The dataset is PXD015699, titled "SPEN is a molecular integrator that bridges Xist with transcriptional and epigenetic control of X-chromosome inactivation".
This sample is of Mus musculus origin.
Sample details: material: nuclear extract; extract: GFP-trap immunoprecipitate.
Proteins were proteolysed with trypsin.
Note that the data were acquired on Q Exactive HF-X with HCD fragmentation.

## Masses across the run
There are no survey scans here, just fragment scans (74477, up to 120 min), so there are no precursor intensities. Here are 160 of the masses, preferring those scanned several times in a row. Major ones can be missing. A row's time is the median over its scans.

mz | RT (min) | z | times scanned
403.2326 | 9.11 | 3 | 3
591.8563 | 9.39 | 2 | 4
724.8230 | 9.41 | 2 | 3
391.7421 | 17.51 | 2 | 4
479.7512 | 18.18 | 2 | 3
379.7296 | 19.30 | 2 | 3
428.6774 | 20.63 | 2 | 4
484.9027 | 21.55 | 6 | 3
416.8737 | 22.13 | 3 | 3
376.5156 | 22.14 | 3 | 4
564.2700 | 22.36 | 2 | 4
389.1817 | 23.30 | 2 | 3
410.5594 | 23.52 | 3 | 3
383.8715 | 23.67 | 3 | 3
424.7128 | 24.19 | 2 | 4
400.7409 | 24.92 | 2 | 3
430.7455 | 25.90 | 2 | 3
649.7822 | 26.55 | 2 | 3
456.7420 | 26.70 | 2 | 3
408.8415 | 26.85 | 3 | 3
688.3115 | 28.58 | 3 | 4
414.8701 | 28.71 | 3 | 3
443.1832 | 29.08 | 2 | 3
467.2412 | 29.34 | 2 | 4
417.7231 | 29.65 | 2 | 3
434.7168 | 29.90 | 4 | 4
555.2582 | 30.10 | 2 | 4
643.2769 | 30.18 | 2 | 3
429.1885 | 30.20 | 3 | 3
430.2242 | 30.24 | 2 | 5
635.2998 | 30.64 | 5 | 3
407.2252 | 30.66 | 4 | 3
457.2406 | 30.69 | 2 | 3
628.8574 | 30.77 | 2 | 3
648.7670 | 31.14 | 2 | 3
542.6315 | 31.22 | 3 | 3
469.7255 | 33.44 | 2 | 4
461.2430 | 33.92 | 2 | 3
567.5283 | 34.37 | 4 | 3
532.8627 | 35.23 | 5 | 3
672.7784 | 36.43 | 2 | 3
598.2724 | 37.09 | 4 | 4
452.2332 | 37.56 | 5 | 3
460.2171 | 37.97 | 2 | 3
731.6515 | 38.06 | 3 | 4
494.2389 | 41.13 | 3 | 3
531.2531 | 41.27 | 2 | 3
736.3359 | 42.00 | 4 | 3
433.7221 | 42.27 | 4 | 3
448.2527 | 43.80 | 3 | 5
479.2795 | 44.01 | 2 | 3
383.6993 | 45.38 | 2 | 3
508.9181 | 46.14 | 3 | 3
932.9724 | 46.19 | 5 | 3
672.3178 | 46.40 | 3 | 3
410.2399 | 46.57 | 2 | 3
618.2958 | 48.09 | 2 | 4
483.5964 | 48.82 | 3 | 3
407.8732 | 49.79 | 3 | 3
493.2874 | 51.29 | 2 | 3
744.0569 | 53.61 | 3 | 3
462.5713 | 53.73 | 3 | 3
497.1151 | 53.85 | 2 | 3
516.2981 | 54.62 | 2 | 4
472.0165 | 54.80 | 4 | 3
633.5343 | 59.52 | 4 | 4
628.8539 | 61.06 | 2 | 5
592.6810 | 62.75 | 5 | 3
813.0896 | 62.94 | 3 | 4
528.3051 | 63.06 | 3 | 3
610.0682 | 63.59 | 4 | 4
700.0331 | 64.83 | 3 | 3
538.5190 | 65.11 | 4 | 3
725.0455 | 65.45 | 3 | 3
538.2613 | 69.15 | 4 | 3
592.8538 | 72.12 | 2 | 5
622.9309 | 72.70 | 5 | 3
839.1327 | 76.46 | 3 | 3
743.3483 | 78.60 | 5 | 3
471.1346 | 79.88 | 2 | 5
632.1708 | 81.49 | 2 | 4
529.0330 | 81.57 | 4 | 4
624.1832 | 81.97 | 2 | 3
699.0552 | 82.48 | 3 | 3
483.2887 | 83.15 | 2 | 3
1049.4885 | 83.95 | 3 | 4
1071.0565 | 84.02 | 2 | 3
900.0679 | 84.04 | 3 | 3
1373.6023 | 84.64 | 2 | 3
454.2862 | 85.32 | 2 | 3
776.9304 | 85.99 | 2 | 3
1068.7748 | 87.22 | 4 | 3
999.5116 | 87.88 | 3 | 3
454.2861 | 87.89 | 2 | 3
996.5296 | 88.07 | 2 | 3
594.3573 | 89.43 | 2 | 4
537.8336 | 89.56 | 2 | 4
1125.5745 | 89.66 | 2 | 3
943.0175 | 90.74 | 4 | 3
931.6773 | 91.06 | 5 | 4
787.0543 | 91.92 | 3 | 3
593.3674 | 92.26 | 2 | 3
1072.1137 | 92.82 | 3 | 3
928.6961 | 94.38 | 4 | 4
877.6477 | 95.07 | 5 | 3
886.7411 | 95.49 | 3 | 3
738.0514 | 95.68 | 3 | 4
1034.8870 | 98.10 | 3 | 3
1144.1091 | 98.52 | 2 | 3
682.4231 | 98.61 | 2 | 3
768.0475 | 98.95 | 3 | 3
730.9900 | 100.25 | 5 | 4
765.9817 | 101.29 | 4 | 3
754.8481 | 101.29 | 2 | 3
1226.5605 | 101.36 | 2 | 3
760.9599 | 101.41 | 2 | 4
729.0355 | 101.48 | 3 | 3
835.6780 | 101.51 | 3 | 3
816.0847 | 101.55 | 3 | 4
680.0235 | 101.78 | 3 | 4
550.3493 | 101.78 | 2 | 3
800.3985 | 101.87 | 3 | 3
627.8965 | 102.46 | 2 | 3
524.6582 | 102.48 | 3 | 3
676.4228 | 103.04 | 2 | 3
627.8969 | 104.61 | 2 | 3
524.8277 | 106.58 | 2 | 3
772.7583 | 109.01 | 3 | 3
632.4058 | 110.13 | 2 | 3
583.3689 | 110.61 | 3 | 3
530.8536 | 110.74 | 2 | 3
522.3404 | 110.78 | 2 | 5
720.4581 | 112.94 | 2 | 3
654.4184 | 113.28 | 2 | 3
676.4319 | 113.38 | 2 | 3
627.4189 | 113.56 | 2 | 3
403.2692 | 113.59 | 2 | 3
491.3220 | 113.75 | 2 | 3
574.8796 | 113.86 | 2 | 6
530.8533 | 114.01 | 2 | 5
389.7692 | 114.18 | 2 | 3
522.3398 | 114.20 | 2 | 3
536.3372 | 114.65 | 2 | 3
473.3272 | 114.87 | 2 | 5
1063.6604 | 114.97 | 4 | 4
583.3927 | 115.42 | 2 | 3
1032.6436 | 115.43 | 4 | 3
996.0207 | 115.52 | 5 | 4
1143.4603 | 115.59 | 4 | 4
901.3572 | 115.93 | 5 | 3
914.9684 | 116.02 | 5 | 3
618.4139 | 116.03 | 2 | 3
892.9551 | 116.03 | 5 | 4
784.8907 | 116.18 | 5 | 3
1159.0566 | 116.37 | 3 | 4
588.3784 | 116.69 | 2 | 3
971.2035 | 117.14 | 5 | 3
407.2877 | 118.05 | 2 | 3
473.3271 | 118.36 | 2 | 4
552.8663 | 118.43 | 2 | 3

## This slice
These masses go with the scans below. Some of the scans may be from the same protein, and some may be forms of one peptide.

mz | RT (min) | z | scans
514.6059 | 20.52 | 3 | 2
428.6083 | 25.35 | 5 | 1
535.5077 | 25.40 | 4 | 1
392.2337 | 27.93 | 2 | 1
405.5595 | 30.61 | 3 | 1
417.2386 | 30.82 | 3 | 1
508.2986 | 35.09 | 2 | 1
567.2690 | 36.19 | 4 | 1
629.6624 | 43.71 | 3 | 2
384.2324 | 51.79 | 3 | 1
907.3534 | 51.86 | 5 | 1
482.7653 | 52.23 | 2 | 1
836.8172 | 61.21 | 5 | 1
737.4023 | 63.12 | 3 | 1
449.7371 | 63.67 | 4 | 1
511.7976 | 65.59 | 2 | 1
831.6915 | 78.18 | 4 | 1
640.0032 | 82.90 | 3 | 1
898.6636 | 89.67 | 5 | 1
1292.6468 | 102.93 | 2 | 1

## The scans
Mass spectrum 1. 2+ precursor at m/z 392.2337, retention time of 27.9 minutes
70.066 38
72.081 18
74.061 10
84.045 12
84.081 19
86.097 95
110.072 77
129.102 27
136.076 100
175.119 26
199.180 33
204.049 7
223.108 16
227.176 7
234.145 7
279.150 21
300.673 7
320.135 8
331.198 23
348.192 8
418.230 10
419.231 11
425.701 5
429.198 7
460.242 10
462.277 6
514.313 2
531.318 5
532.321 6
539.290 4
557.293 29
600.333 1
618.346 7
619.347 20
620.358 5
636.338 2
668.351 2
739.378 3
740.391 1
Sequences that fit: no peptide assigned

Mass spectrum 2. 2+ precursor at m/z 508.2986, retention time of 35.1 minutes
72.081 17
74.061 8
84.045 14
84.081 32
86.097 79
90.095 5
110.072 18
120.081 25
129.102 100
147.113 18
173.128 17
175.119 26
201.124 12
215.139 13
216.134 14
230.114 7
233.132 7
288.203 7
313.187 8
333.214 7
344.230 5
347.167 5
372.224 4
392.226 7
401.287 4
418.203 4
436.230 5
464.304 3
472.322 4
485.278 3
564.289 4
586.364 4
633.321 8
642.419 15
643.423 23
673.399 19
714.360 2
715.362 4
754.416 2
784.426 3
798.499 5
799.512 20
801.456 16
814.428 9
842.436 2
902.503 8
Sequences that fit:
#1 ITQSNAILR (0.99)
Assigned peaks:
72.081 17 unknown
74.061 8 imm T
84.045 14 imm Q-NH3
84.081 32 unknown
86.097 79 imm L/I
90.095 5 unknown
110.072 18 unknown
120.081 25 unknown
129.102 100 unknown
147.113 18 unknown
173.128 17 unknown
175.119 26 y1
201.124 12 unknown
215.139 13 b2
216.134 14 unknown
230.114 7 unknown
233.132 7 unknown
288.203 7 y2
313.187 8 unknown
333.214 7 unknown
344.230 5 unknown
347.167 5 unknown
372.224 4 unknown
392.226 7 y7-H2O(2+)
401.287 4 y3
418.203 4 unknown
436.230 5 unknown
464.304 3 unknown
472.322 4 y4
485.278 3 unknown
564.289 4 unknown
586.364 4 y5
633.321 8 unknown
642.419 15 unknown
643.423 23 unknown
673.399 19 y6
714.360 2 unknown
715.362 4 unknown
754.416 2 unknown
784.426 3 y7-NH3
798.499 5 unknown
799.512 20 unknown
801.456 16 y7
814.428 9 unknown
842.436 2 unknown
902.503 8 y8

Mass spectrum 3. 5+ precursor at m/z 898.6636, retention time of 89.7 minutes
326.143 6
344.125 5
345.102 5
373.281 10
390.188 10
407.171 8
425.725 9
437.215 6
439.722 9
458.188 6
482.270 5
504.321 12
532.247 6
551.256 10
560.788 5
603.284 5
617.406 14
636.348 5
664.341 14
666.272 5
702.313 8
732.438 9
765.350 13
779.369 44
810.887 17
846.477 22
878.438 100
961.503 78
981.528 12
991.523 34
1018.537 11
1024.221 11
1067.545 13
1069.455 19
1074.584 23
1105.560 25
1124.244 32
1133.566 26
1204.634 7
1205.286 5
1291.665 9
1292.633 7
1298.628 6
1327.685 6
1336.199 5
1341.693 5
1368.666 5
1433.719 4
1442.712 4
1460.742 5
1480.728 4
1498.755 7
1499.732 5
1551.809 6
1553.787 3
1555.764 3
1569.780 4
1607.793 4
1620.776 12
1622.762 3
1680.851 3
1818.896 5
Sequences that fit:
#1 LGEHNIDVLEGNEQFINAAK(me)IITHPNFNGNTLDNDIMLIK (0.90)
Assigned peaks:
326.143 6 unknown
344.125 5 unknown
345.102 5 internal DND
373.281 10 y3
390.188 10 b7(2+)
407.171 8 unknown
425.725 9 unknown
437.215 6 b4
439.722 9 b8(2+)
458.188 6 internal LDND
482.270 5 unknown
504.321 12 y4
532.247 6 unknown
551.256 10 b5
560.788 5 b10(2+)
603.284 5 unknown
617.406 14 y5
636.348 5 a6
664.341 14 b6
666.272 5 unknown
702.313 8 unknown
732.438 9 y6
765.350 13 unknown
779.369 44 b7
810.887 17 unknown
846.477 22 y7
878.438 100 b8
961.503 78 y8
981.528 12 unknown
991.523 34 b9
1018.537 11 unknown
1024.221 11 unknown
1067.545 13 b29(3+)
1069.455 19 unknown
1074.584 23 y9
1105.560 25 b30(3+)
1124.244 32 unknown
1133.566 26 unknown
1204.634 7 y32(3+)
1205.286 5 unknown
1291.665 9 unknown
1292.633 7 unknown
1298.628 6 unknown
1327.685 6 b24-NH3(2+)
1336.199 5 b24(2+)
1341.693 5 unknown
1368.666 5 unknown
1433.719 4 unknown
1442.712 4 unknown
1460.742 5 y13
1480.728 4 unknown
1498.755 7 unknown
1499.732 5 unknown
1551.809 6 unknown
1553.787 3 unknown
1555.764 3 unknown
1569.780 4 unknown
1607.793 4 unknown
1620.776 12 unknown
1622.762 3 unknown
1680.851 3 unknown
1818.896 5 y16

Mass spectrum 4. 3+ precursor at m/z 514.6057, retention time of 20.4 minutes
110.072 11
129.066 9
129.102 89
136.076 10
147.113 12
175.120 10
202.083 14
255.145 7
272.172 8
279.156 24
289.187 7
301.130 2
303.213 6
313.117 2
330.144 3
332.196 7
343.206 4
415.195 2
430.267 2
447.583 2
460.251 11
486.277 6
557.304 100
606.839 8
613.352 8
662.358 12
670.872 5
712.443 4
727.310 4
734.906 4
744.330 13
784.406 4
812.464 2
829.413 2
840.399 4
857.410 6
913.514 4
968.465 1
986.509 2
Sequences that fit:
#1 SNQNGKDLKPSTPR (0.99)
Assigned peaks:
110.072 11 unknown
129.066 9 unknown
129.102 89 unknown
136.076 10 unknown
147.113 12 unknown
175.120 10 y1
202.083 14 b2
255.145 7 y2-NH3
272.172 8 y2
279.156 24 y5(2+)
289.187 7 unknown
301.130 2 unknown
303.213 6 unknown
313.117 2 b3-NH3
330.144 3 b3
332.196 7 unknown
343.206 4 y6(2+)
415.195 2 internal NGKD
430.267 2 unknown
447.583 2 y12(3+)
460.251 11 y4
486.277 6 unknown
557.304 100 y5
606.839 8 y11(2+)
613.352 8 unknown
662.358 12 y12-NH3(2+)
670.872 5 y12(2+)
712.443 4 unknown
727.310 4 b7-NH3
734.906 4 unknown
744.330 13 b7
784.406 4 unknown
812.464 2 unknown
829.413 2 a8
840.399 4 unknown
857.410 6 b8
913.514 4 y8
968.465 1 unknown
986.509 2 unknown

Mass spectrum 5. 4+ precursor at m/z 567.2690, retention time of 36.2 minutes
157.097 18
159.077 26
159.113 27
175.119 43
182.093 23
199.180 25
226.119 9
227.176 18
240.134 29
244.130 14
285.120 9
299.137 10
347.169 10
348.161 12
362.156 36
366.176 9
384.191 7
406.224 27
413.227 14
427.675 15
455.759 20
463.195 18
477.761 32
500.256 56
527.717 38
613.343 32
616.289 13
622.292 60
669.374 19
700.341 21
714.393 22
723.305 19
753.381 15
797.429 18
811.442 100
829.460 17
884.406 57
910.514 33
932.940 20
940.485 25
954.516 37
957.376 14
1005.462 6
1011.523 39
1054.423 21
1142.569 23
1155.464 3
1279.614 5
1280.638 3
Sequences that fit:
#1 ASVGSPGGSSEAHMAEPTLSTHR (0.99)
Assigned peaks:
157.097 18 internal VG
159.077 26 b2
159.113 27 unknown
175.119 43 y1
182.093 23 unknown
199.180 25 unknown
226.119 9 internal SVG-H2O
227.176 18 unknown
240.134 29 b3-H2O
244.130 14 internal SVG
285.120 9 unknown
299.137 10 internal GSPG
347.169 10 unknown
348.161 12 unknown
362.156 36 unknown
366.176 9 unknown
384.191 7 b5-H2O
406.224 27 y7(2+)
413.227 14 y3
427.675 15 unknown
455.759 20 unknown
463.195 18 unknown
477.761 32 unknown
500.256 56 y4
527.717 38 unknown
613.343 32 y5
616.289 13 unknown
622.292 60 y18(3+)
669.374 19 unknown
700.341 21 unknown
714.393 22 y6
723.305 19 unknown
753.381 15 unknown
797.429 18 unknown
811.442 100 y7
829.460 17 unknown
884.406 57 y17(2+)
910.514 33 unknown
932.940 20 y18(2+)
940.485 25 y8
954.516 37 unknown
957.376 14 unknown
1005.462 6 unknown
1011.523 39 y9
1054.423 21 unknown
1142.569 23 y10
1155.464 3 unknown
1279.614 5 y11
1280.638 3 unknown

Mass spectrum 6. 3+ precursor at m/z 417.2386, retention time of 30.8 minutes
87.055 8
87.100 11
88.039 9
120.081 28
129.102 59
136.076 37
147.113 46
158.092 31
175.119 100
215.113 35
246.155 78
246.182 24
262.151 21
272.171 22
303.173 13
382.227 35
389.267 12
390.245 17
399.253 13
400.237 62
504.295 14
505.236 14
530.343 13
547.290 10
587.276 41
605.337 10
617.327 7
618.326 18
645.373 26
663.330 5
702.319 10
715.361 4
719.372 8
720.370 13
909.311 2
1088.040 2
Sequences that fit:
#1 RFLLDTNKSR (0.99)
Assigned peaks:
87.055 8 imm N
87.100 11 unknown
88.039 9 imm D
120.081 28 imm F
129.102 59 unknown
136.076 37 unknown
147.113 46 unknown
158.092 31 y1-NH3
175.119 100 y1
215.113 35 unknown
246.155 78 unknown
246.182 24 unknown
262.151 21 y2
272.171 22 unknown
303.173 13 y5(2+)
382.227 35 unknown
389.267 12 a3
390.245 17 y3
399.253 13 b3-H2O
400.237 62 b3-NH3
504.295 14 y4
505.236 14 unknown
530.343 13 b4
547.290 10 unknown
587.276 41 unknown
605.337 10 y5
617.327 7 unknown
618.326 18 unknown
645.373 26 b5
663.330 5 unknown
702.319 10 unknown
715.361 4 unknown
719.372 8 unknown
720.370 13 y6
909.311 2 unknown
1088.040 2 unknown

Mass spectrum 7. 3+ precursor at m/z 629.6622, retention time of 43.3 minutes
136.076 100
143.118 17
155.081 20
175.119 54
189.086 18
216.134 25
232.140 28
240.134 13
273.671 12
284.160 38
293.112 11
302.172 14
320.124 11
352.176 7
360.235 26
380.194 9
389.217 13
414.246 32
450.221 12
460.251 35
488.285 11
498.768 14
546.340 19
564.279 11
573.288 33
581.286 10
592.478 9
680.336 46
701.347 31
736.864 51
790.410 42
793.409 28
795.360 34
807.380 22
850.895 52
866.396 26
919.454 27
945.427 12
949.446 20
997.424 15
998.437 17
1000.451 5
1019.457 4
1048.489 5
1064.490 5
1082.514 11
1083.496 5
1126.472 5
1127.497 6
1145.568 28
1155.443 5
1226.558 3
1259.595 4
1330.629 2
Sequences that fit:
#1 TSILAAANPVSGHYDRSK (0.90)
Assigned peaks:
136.076 100 imm Y
143.118 17 unknown
155.081 20 unknown
175.119 54 unknown
189.086 18 b2
216.134 25 y2-H2O
232.140 28 unknown
240.134 13 unknown
273.671 12 unknown
284.160 38 b3-H2O
293.112 11 unknown
302.172 14 b3
320.124 11 unknown
352.176 7 unknown
360.235 26 unknown
380.194 9 unknown
389.217 13 unknown
414.246 32 unknown
450.221 12 unknown
460.251 35 unknown
488.285 11 unknown
498.768 14 unknown
546.340 19 unknown
564.279 11 y10-H2O(2+)
573.288 33 y10(2+)
581.286 10 unknown
592.478 9 unknown
680.336 46 unknown
701.347 31 y13(2+)
736.864 51 y14(2+)
790.410 42 unknown
793.409 28 y15(2+)
795.360 34 unknown
807.380 22 unknown
850.895 52 unknown
866.396 26 unknown
919.454 27 unknown
945.427 12 unknown
949.446 20 y8
997.424 15 unknown
998.437 17 unknown
1000.451 5 unknown
1019.457 4 unknown
1048.489 5 unknown
1064.490 5 unknown
1082.514 11 unknown
1083.496 5 unknown
1126.472 5 unknown
1127.497 6 unknown
1145.568 28 y10
1155.443 5 unknown
1226.558 3 unknown
1259.595 4 y11
1330.629 2 y12
Further peaks fit a co-eluting peptide: SKPGAAM(ox)VEMADGYAVDR, 3+, precursor 628.63. Ions: y1 (175.119) | y3 (389.217) | y4 (460.251) | y6 (680.336) | y7 (795.360) | y8 (866.396)

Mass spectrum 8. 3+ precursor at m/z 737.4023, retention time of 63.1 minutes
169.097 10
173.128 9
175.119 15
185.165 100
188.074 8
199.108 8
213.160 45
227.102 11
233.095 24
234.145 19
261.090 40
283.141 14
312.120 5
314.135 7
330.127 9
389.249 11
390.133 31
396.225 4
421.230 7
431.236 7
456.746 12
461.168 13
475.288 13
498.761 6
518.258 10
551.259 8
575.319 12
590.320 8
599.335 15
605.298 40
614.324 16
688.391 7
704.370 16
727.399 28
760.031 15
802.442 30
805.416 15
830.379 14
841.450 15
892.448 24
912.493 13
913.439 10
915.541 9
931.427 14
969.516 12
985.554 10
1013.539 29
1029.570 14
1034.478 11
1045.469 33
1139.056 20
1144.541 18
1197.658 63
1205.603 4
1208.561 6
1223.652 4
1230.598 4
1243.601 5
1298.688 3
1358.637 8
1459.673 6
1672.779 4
Sequences that fit:
#1 TRTPASINATPANINLADLTR (0.99)
Assigned peaks:
169.097 10 unknown
173.128 9 unknown
175.119 15 y1
185.165 100 unknown
188.074 8 unknown
199.108 8 unknown
213.160 45 unknown
227.102 11 unknown
233.095 24 unknown
234.145 19 unknown
261.090 40 unknown
283.141 14 internal PAN
312.120 5 unknown
314.135 7 unknown
330.127 9 unknown
389.249 11 y3
390.133 31 unknown
396.225 4 internal PANI
421.230 7 b8(2+)
431.236 7 unknown
456.746 12 b9(2+)
461.168 13 unknown
475.288 13 unknown
498.761 6 b10-NH3(2+)
518.258 10 unknown
551.259 8 unknown
575.319 12 y5
590.320 8 y11-H2O(2+)
599.335 15 y11(2+)
605.298 40 unknown
614.324 16 b6
688.391 7 y6
704.370 16 unknown
727.399 28 b7
760.031 15 unknown
802.442 30 y7
805.416 15 unknown
830.379 14 unknown
841.450 15 b8
892.448 24 unknown
912.493 13 b9
913.439 10 unknown
915.541 9 y8
931.427 14 unknown
969.516 12 unknown
985.554 10 unknown
1013.539 29 b10
1029.570 14 y9
1034.478 11 unknown
1045.469 33 unknown
1139.056 20 unknown
1144.541 18 unknown
1197.658 63 y11
1205.603 4 unknown
1208.561 6 unknown
1223.652 4 unknown
1230.598 4 unknown
1243.601 5 unknown
1298.688 3 y12
1358.637 8 unknown
1459.673 6 unknown
1672.779 4 unknown

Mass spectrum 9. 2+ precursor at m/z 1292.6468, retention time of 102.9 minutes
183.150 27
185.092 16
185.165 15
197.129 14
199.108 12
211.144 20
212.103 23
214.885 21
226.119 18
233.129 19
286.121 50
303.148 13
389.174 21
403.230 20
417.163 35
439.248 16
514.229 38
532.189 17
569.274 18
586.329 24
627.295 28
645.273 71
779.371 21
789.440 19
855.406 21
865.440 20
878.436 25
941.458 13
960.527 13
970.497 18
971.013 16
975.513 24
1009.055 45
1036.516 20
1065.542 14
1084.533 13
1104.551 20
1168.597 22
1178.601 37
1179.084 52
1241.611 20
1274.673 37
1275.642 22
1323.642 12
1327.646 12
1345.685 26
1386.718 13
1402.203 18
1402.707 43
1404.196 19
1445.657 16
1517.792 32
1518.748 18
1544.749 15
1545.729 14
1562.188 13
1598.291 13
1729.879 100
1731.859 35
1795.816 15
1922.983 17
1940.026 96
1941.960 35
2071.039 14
Sequences that fit:
#1 LDPGMMPLPDTAAGLEWSSLVNAAK (0.90)
Assigned peaks:
183.150 27 unknown
185.092 16 unknown
185.165 15 unknown
197.129 14 unknown
199.108 12 unknown
211.144 20 unknown
212.103 23 unknown
214.885 21 unknown
226.119 18 unknown
233.129 19 unknown
286.121 50 internal PGM
303.148 13 unknown
389.174 21 unknown
403.230 20 y4
417.163 35 internal PGMM
439.248 16 unknown
514.229 38 b5
532.189 17 unknown
569.274 18 unknown
586.329 24 unknown
627.295 28 internal PGMMPL
645.273 71 b6
779.371 21 unknown
789.440 19 y8
855.406 21 b8
865.440 20 y17(2+)
878.436 25 unknown
941.458 13 unknown
960.527 13 unknown
970.497 18 y19(2+)
971.013 16 unknown
975.513 24 y9
1009.055 45 unknown
1036.516 20 unknown
1065.542 14 unknown
1084.533 13 unknown
1104.551 20 y10
1168.597 22 unknown
1178.601 37 y23(2+)
1179.084 52 unknown
1241.611 20 unknown
1274.673 37 y12
1275.642 22 unknown
1323.642 12 unknown
1327.646 12 unknown
1345.685 26 y13
1386.718 13 unknown
1402.203 18 unknown
1402.707 43 unknown
1404.196 19 unknown
1445.657 16 unknown
1517.792 32 y15
1518.748 18 unknown
1544.749 15 unknown
1545.729 14 unknown
1562.188 13 unknown
1598.291 13 unknown
1729.879 100 y17
1731.859 35 unknown
1795.816 15 b17
1922.983 17 y19-NH3
1940.026 96 y19
1941.960 35 unknown
2071.039 14 y20

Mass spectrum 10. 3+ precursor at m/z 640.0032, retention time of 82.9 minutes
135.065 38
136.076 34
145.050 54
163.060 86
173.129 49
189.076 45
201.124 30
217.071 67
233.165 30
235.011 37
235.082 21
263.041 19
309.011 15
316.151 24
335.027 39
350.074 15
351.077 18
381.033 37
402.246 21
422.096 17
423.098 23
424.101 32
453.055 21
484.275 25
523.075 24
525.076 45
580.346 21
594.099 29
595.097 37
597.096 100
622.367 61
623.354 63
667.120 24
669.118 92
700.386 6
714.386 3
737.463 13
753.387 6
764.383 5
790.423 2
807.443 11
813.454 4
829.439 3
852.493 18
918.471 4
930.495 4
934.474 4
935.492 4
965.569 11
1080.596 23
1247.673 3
Sequences that fit: none found

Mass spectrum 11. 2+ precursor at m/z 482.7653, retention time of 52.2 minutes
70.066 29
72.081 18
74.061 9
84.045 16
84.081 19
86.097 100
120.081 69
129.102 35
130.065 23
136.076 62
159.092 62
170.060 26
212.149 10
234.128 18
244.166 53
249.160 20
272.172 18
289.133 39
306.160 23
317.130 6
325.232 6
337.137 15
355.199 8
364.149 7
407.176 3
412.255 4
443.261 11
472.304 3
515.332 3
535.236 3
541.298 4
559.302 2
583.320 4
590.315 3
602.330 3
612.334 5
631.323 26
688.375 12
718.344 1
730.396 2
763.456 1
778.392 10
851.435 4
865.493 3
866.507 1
Sequences that fit:
#1 LYSEFLGK(+8) (0.70)
#2 anything else (0.30)
Assigned peaks:
70.066 29 unknown
72.081 18 unknown
74.061 9 unknown
84.045 16 imm E-H2O
84.081 19 unknown
86.097 100 imm L/I
120.081 69 imm F
129.102 35 unknown
130.065 23 unknown
136.076 62 imm Y
159.092 62 unknown
170.060 26 unknown
212.149 10 y2
234.128 18 unknown
244.166 53 unknown
249.160 20 a2
272.172 18 unknown
289.133 39 unknown
306.160 23 unknown
317.130 6 unknown
325.232 6 y3
337.137 15 unknown
355.199 8 unknown
364.149 7 internal SEF
407.176 3 unknown
412.255 4 unknown
443.261 11 unknown
472.304 3 y4
515.332 3 unknown
535.236 3 unknown
541.298 4 unknown
559.302 2 unknown
583.320 4 unknown
590.315 3 unknown
602.330 3 unknown
612.334 5 unknown
631.323 26 unknown
688.375 12 y6
718.344 1 unknown
730.396 2 unknown
763.456 1 unknown
778.392 10 unknown
851.435 4 y7
865.493 3 unknown
866.507 1 unknown

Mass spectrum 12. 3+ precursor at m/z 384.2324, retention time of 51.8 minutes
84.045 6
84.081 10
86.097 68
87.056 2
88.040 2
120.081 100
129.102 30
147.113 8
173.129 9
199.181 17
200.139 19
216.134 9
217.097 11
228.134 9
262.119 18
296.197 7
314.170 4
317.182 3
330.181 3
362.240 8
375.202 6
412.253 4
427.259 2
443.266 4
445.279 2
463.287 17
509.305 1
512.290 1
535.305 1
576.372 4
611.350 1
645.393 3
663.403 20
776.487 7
Sequences that fit:
#1 FNLISLTSKK (0.99)
Assigned peaks:
84.045 6 unknown
84.081 10 imm K-NH3
86.097 68 imm L/I
87.056 2 imm N
88.040 2 unknown
120.081 100 imm F
129.102 30 y1-H2O
147.113 8 y1
173.129 9 unknown
199.181 17 unknown
200.139 19 internal NL-CO
216.134 9 internal SK
217.097 11 unknown
228.134 9 internal NL
262.119 18 b2
296.197 7 unknown
314.170 4 unknown
317.182 3 internal TSK
330.181 3 unknown
362.240 8 y3
375.202 6 b3
412.253 4 unknown
427.259 2 unknown
443.266 4 unknown
445.279 2 y4-H2O
463.287 17 y4
509.305 1 unknown
512.290 1 unknown
535.305 1 unknown
576.372 4 y5
611.350 1 unknown
645.393 3 y6-H2O
663.403 20 y6
776.487 7 y7

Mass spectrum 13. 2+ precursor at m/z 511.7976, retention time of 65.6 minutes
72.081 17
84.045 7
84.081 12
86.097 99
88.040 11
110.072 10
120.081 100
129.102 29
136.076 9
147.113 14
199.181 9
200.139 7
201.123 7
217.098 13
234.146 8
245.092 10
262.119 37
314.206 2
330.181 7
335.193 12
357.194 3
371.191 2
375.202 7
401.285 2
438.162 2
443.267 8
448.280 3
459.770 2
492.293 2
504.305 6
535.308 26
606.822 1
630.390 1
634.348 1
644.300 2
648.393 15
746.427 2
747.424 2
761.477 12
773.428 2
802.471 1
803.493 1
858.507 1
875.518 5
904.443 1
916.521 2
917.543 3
Relative to scan 12, the neutral mass is about 128.09 Da lighter. The peaks in common include that scan's b2, b3 and y1. Moved by the same mass: scan 12's y3 to 234.146 (y2 here), y4 to 335.193 (y3 here), y5 to 448.280 (y4 here), y6 to 535.308 (y5 here), y7 to 648.393 (y6 here).
Sequences that fit:
#1 FNLISLTSK (0.99)
Assigned peaks:
72.081 17 unknown
84.045 7 unknown
84.081 12 imm K-NH3
86.097 99 imm L/I
88.040 11 unknown
110.072 10 unknown
120.081 100 imm F
129.102 29 y1-H2O
136.076 9 unknown
147.113 14 y1
199.181 9 unknown
200.139 7 unknown
201.123 7 internal IS
217.098 13 unknown
234.146 8 y2
245.092 10 b2-NH3
262.119 37 b2
314.206 2 internal LIS
330.181 7 unknown
335.193 12 y3
357.194 3 b3-H2O
371.191 2 unknown
375.202 7 b3
401.285 2 unknown
438.162 2 unknown
443.267 8 unknown
448.280 3 y4
459.770 2 unknown
492.293 2 unknown
504.305 6 unknown
535.308 26 y5
606.822 1 unknown
630.390 1 unknown
634.348 1 unknown
644.300 2 unknown
648.393 15 y6
746.427 2 unknown
747.424 2 unknown
761.477 12 y7
773.428 2 unknown
802.471 1 unknown
803.493 1 unknown
858.507 1 unknown
875.518 5 y8
904.443 1 unknown
916.521 2 unknown
917.543 3 unknown

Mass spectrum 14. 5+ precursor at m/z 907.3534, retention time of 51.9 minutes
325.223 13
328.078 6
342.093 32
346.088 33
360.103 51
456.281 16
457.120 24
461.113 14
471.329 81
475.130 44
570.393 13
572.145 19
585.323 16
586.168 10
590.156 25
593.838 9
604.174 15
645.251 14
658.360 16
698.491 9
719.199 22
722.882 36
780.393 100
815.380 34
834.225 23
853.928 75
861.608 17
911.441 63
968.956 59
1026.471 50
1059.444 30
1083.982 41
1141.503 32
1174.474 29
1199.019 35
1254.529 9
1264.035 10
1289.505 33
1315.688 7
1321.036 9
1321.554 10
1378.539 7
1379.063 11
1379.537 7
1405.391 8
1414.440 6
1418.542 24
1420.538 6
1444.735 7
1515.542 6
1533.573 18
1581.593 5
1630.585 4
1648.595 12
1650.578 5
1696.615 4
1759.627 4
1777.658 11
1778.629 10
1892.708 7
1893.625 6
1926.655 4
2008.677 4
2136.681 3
Sequences that fit:
#1 VKLDEDDEDDDEDDEDDEDDDDDDFDEEETEEKVPVKK (0.99)
Assigned peaks:
325.223 13 internal KVP
328.078 6 unknown
342.093 32 internal DED-H2O
346.088 33 internal DDD
360.103 51 internal DED
456.281 16 b4
457.120 24 unknown
461.113 14 internal DDDD
471.329 81 y4
475.130 44 internal DEDD
570.393 13 y5
572.145 19 unknown
585.323 16 b5
586.168 10 unknown
590.156 25 unknown
593.838 9 y10(2+)
604.174 15 unknown
645.251 14 b11(2+)
658.360 16 y11(2+)
698.491 9 y6
719.199 22 unknown
722.882 36 y12(2+)
780.393 100 y13(2+)
815.380 34 b7
834.225 23 unknown
853.928 75 y14(2+)
861.608 17 unknown
911.441 63 y15(2+)
968.956 59 y16(2+)
1026.471 50 y17(2+)
1059.444 30 b9
1083.982 41 y18(2+)
1141.503 32 y19(2+)
1174.474 29 b10
1199.019 35 y20(2+)
1254.529 9 y21-H2O(2+)
1264.035 10 unknown
1289.505 33 b11
1315.688 7 unknown
1321.036 9 y22(2+)
1321.554 10 unknown
1378.539 7 y23(2+)
1379.063 11 unknown
1379.537 7 unknown
1405.391 8 unknown
1414.440 6 unknown
1418.542 24 b12
1420.538 6 unknown
1444.735 7 y12
1515.542 6 b13-H2O
1533.573 18 b13
1581.593 5 unknown
1630.585 4 b14-H2O
1648.595 12 b14
1650.578 5 unknown
1696.615 4 unknown
1759.627 4 b15-H2O
1777.658 11 b15
1778.629 10 unknown
1892.708 7 unknown
1893.625 6 unknown
1926.655 4 unknown
2008.677 4 unknown
2136.681 3 unknown

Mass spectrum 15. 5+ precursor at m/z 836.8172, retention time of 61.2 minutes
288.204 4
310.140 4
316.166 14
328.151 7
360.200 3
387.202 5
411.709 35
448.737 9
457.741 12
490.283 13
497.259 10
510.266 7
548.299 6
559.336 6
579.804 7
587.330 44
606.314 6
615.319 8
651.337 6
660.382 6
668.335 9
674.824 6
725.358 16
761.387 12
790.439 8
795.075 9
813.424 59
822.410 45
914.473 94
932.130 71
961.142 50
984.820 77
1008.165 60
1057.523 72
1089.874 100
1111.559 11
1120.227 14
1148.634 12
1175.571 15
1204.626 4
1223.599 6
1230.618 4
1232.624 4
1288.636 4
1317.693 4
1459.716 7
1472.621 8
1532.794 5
Sequences that fit:
#1 RPVSFPETPFAASPAGADRVPPYRQPSGSFSTPGSATYAR (0.90)
Assigned peaks:
288.204 4 unknown
310.140 4 internal PET-H2O
316.166 14 internal PFA
328.151 7 internal PET
360.200 3 unknown
387.202 5 internal PFAA
411.709 35 y8(2+)
448.737 9 b8-H2O(2+)
457.741 12 b8(2+)
490.283 13 unknown
497.259 10 b9-H2O(2+)
510.266 7 y4
548.299 6 unknown
559.336 6 a5
579.804 7 b10(2+)
587.330 44 b5
606.314 6 b11-H2O(2+)
615.319 8 b11(2+)
651.337 6 unknown
660.382 6 unknown
668.335 9 y6
674.824 6 unknown
725.358 16 y7
761.387 12 unknown
790.439 8 unknown
795.075 9 unknown
813.424 59 b7
822.410 45 y8
914.473 94 b8
932.130 71 unknown
961.142 50 unknown
984.820 77 unknown
1008.165 60 y30(3+)
1057.523 72 b30(3+)
1089.874 100 unknown
1111.559 11 unknown
1120.227 14 b32(3+)
1148.634 12 unknown
1175.571 15 unknown
1204.626 4 unknown
1223.599 6 unknown
1230.618 4 unknown
1232.624 4 unknown
1288.636 4 unknown
1317.693 4 unknown
1459.716 7 unknown
1472.621 8 unknown
1532.794 5 unknown

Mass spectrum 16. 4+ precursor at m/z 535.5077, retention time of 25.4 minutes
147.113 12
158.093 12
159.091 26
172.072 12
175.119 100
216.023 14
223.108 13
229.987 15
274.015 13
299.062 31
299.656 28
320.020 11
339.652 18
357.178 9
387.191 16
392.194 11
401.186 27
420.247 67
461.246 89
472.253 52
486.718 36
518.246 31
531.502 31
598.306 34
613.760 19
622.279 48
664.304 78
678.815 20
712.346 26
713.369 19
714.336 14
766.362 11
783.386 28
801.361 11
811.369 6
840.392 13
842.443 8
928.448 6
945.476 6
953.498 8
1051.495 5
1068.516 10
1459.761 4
Sequences that fit:
#1 RSYEQHNGVDGLANHGQTR (0.99)
Assigned peaks:
147.113 12 unknown
158.093 12 y1-NH3
159.091 26 unknown
172.072 12 internal NG
175.119 100 y1
216.023 14 unknown
223.108 13 unknown
229.987 15 unknown
274.015 13 unknown
299.062 31 unknown
299.656 28 y5(2+)
320.020 11 unknown
339.652 18 unknown
357.178 9 internal DGLA
387.191 16 unknown
392.194 11 y7(2+)
401.186 27 b6(2+)
420.247 67 unknown
461.246 89 y4
472.253 52 unknown
486.718 36 b8(2+)
518.246 31 unknown
531.502 31 unknown
598.306 34 y5
613.760 19 b11-NH3(2+)
622.279 48 b11(2+)
664.304 78 b5
678.815 20 b12(2+)
712.346 26 y6
713.369 19 unknown
714.336 14 b13(2+)
766.362 11 y7-NH3
783.386 28 y7
801.361 11 b6
811.369 6 unknown
840.392 13 unknown
842.443 8 unknown
928.448 6 unknown
945.476 6 unknown
953.498 8 y9
1051.495 5 y10-NH3
1068.516 10 y10
1459.761 4 unknown

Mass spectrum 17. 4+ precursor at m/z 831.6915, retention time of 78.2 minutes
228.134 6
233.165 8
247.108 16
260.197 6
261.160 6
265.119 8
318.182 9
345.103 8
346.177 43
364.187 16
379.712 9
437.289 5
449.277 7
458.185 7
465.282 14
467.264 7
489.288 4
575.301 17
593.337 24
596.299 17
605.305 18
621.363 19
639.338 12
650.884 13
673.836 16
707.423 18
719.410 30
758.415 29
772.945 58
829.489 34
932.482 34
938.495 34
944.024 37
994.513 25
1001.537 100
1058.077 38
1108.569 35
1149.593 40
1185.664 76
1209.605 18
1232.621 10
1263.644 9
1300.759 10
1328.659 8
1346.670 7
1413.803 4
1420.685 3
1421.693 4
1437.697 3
Sequences that fit:
#1 IITHPNFNGNTLDNDIMLIK(me)LSSPATLNSR (0.90)
Assigned peaks:
228.134 6 internal LN
233.165 8 unknown
247.108 16 unknown
260.197 6 unknown
261.160 6 unknown
265.119 8 unknown
318.182 9 unknown
345.103 8 internal DND
346.177 43 unknown
364.187 16 unknown
379.712 9 y7(2+)
437.289 5 a4
449.277 7 unknown
458.185 7 internal LDND
465.282 14 b4
467.264 7 unknown
489.288 4 unknown
575.301 17 unknown
593.337 24 unknown
596.299 17 b11-H2O(2+)
605.305 18 b11(2+)
621.363 19 unknown
639.338 12 unknown
650.884 13 y12(2+)
673.836 16 unknown
707.423 18 y13(2+)
719.410 30 unknown
758.415 29 y7
772.945 58 y14(2+)
829.489 34 y15(2+)
932.482 34 y9
938.495 34 unknown
944.024 37 y17(2+)
994.513 25 b9
1001.537 100 y18(2+)
1058.077 38 y19(2+)
1108.569 35 unknown
1149.593 40 unknown
1185.664 76 unknown
1209.605 18 b11
1232.621 10 unknown
1263.644 9 unknown
1300.759 10 y12
1328.659 8 unknown
1346.670 7 unknown
1413.803 4 unknown
1420.685 3 b13-NH3
1421.693 4 b13-NH3+i
1437.697 3 unknown

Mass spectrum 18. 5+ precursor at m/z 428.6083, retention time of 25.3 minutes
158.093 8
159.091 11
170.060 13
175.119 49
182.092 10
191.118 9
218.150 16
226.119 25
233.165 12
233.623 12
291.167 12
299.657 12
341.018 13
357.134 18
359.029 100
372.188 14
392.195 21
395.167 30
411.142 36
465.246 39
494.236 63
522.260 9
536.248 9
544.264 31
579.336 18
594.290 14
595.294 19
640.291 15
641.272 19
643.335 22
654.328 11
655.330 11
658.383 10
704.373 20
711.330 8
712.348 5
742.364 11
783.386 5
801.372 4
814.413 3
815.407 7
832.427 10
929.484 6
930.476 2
Same neutral mass as scan 16, in a different charge state and at about the same time. Shared peaks include scan 16's b6, y1, y5(2+), y6, y7 and y7(2+).
Sequences that fit:
#1 RSYEQHNGVDGLANHGQTR (0.90)
Assigned peaks:
158.093 8 y1-NH3
159.091 11 unknown
170.060 13 unknown
175.119 49 y1
182.092 10 unknown
191.118 9 unknown
218.150 16 unknown
226.119 25 unknown
233.165 12 unknown
233.623 12 unknown
291.167 12 unknown
299.657 12 y5(2+)
341.018 13 unknown
357.134 18 unknown
359.029 100 unknown
372.188 14 unknown
392.195 21 y7(2+)
395.167 30 unknown
411.142 36 unknown
465.246 39 unknown
494.236 63 unknown
522.260 9 unknown
536.248 9 b4
544.264 31 unknown
579.336 18 unknown
594.290 14 unknown
595.294 19 unknown
640.291 15 unknown
641.272 19 unknown
643.335 22 unknown
654.328 11 unknown
655.330 11 unknown
658.383 10 unknown
704.373 20 unknown
711.330 8 unknown
712.348 5 y6
742.364 11 unknown
783.386 5 y7
801.372 4 b6
814.413 3 unknown
815.407 7 unknown
832.427 10 unknown
929.484 6 unknown
930.476 2 unknown

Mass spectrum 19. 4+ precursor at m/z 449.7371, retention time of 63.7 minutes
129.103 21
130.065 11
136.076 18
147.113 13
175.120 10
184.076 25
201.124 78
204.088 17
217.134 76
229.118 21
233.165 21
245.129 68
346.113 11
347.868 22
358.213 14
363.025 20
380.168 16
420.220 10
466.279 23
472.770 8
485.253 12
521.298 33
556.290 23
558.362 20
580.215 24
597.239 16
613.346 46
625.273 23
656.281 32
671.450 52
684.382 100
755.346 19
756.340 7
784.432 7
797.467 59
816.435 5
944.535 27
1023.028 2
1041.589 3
Sequences that fit:
#1 NQHFEVPFIAFYRK (0.99)
Assigned peaks:
129.103 21 y1-H2O
130.065 11 unknown
136.076 18 imm Y
147.113 13 y1
175.120 10 unknown
184.076 25 unknown
201.124 78 internal EV-CO
204.088 17 unknown
217.134 76 internal PF-CO
229.118 21 internal EV
233.165 21 unknown
245.129 68 internal PF
346.113 11 unknown
347.868 22 y8(3+)
358.213 14 internal PFI
363.025 20 unknown
380.168 16 b3
420.220 10 unknown
466.279 23 y3
472.770 8 y7(2+)
485.253 12 unknown
521.298 33 y8(2+)
556.290 23 unknown
558.362 20 unknown
580.215 24 unknown
597.239 16 unknown
613.346 46 y4
625.273 23 unknown
656.281 32 b5
671.450 52 unknown
684.382 100 y5
755.346 19 b6
756.340 7 unknown
784.432 7 unknown
797.467 59 y6
816.435 5 unknown
944.535 27 y7
1023.028 2 unknown
1041.589 3 y8

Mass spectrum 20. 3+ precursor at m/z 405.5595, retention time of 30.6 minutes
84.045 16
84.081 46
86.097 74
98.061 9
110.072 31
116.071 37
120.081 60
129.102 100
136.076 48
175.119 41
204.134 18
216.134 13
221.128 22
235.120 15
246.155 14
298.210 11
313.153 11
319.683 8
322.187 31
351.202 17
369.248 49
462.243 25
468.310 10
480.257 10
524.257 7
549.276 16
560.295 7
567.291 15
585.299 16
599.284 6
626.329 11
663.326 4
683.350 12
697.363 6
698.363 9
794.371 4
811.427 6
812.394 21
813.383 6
Sequences that fit: unassigned

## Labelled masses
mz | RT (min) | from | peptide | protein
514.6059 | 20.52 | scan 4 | SNQNGKDLKPSTPR | Npm1
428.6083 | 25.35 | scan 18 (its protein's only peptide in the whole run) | RSYEQHNGVDGLANHGQTR | Mta1 (rests on one peptide)
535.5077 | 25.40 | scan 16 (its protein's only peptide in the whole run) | RSYEQHNGVDGLANHGQTR | Mta1 (rests on one peptide)
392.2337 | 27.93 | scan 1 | unlabelled | -
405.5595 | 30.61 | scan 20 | unlabelled | -
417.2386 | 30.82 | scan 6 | RFLLDTNKSR | Mcm6
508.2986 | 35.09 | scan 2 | ITQSNAILR | Gstm2 (or a close relative)
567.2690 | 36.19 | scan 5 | ASVGSPGGSSEAHMAEPTLSTHR | Sipa1l3
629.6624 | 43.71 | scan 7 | TSILAAANPVSGHYDRSK | Mcm6
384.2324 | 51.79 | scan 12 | FNLISLTSKK | Sipa1l3
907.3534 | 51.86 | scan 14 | VKLDEDDEDDDEDDEDDEDDDDDDFDEEETEEKVPVKK | Npm1
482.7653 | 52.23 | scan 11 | LYSEFLGK(+8) (uncertain) | Gstm2 (or a close relative), if the peptide is right
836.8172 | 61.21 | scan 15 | RPVSFPETPFAASPAGADRVPPYRQPSGSFSTPGSATYAR | Sipa1l3
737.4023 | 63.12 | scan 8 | TRTPASINATPANINLADLTR | Supt6h
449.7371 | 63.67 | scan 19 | NQHFEVPFIAFYRK | Supt6h
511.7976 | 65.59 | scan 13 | FNLISLTSK | Sipa1l3
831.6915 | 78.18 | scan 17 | IITHPNFNGNTLDNDIMLIK(me)LSSPATLNSR | Trypsin (P00761) of Sus scrofa, a contaminant
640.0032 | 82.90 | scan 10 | unlabelled | -
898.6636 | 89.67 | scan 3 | LGEHNIDVLEGNEQFINAAK(me)IITHPNFNGNTLDNDIMLIK | Trypsin (P00761) of Sus scrofa, a contaminant
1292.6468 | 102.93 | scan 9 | LDPGMMPLPDTAAGLEWSSLVNAAK | Sipa1l3

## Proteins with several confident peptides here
- Scans 3 and 17: 2 peptides of Trypsin (P00761, Sus scrofa), a common contaminant. These scans cover residues 58-107 of its 231 residues.
- Scans 4 and 14: 2 peptides of Nucleophosmin (Npm1, Q61937). These scans cover residues 156-193 and 206-219 of its 292 residues.
- Scans 5, 9, 12, 13 and 15: 5 peptides of Signal-induced proliferation-associated 1-like protein 3 (Sipa1l3, G3X9J0). These scans cover residues 440-462, 838-847, 1126-1165 and 1629-1653 of its 1776 residues.
- Scans 6 and 7: 2 peptides of DNA replication licensing factor MCM6 (Mcm6, P97311). These scans cover residues 190-199 and 497-514 of its 821 residues.
- Scans 8 and 19: 2 peptides of Transcription elongation factor SPT6 (Supt6h, Q62383). These scans cover residues 368-381 and 1530-1550 of its 1726 residues.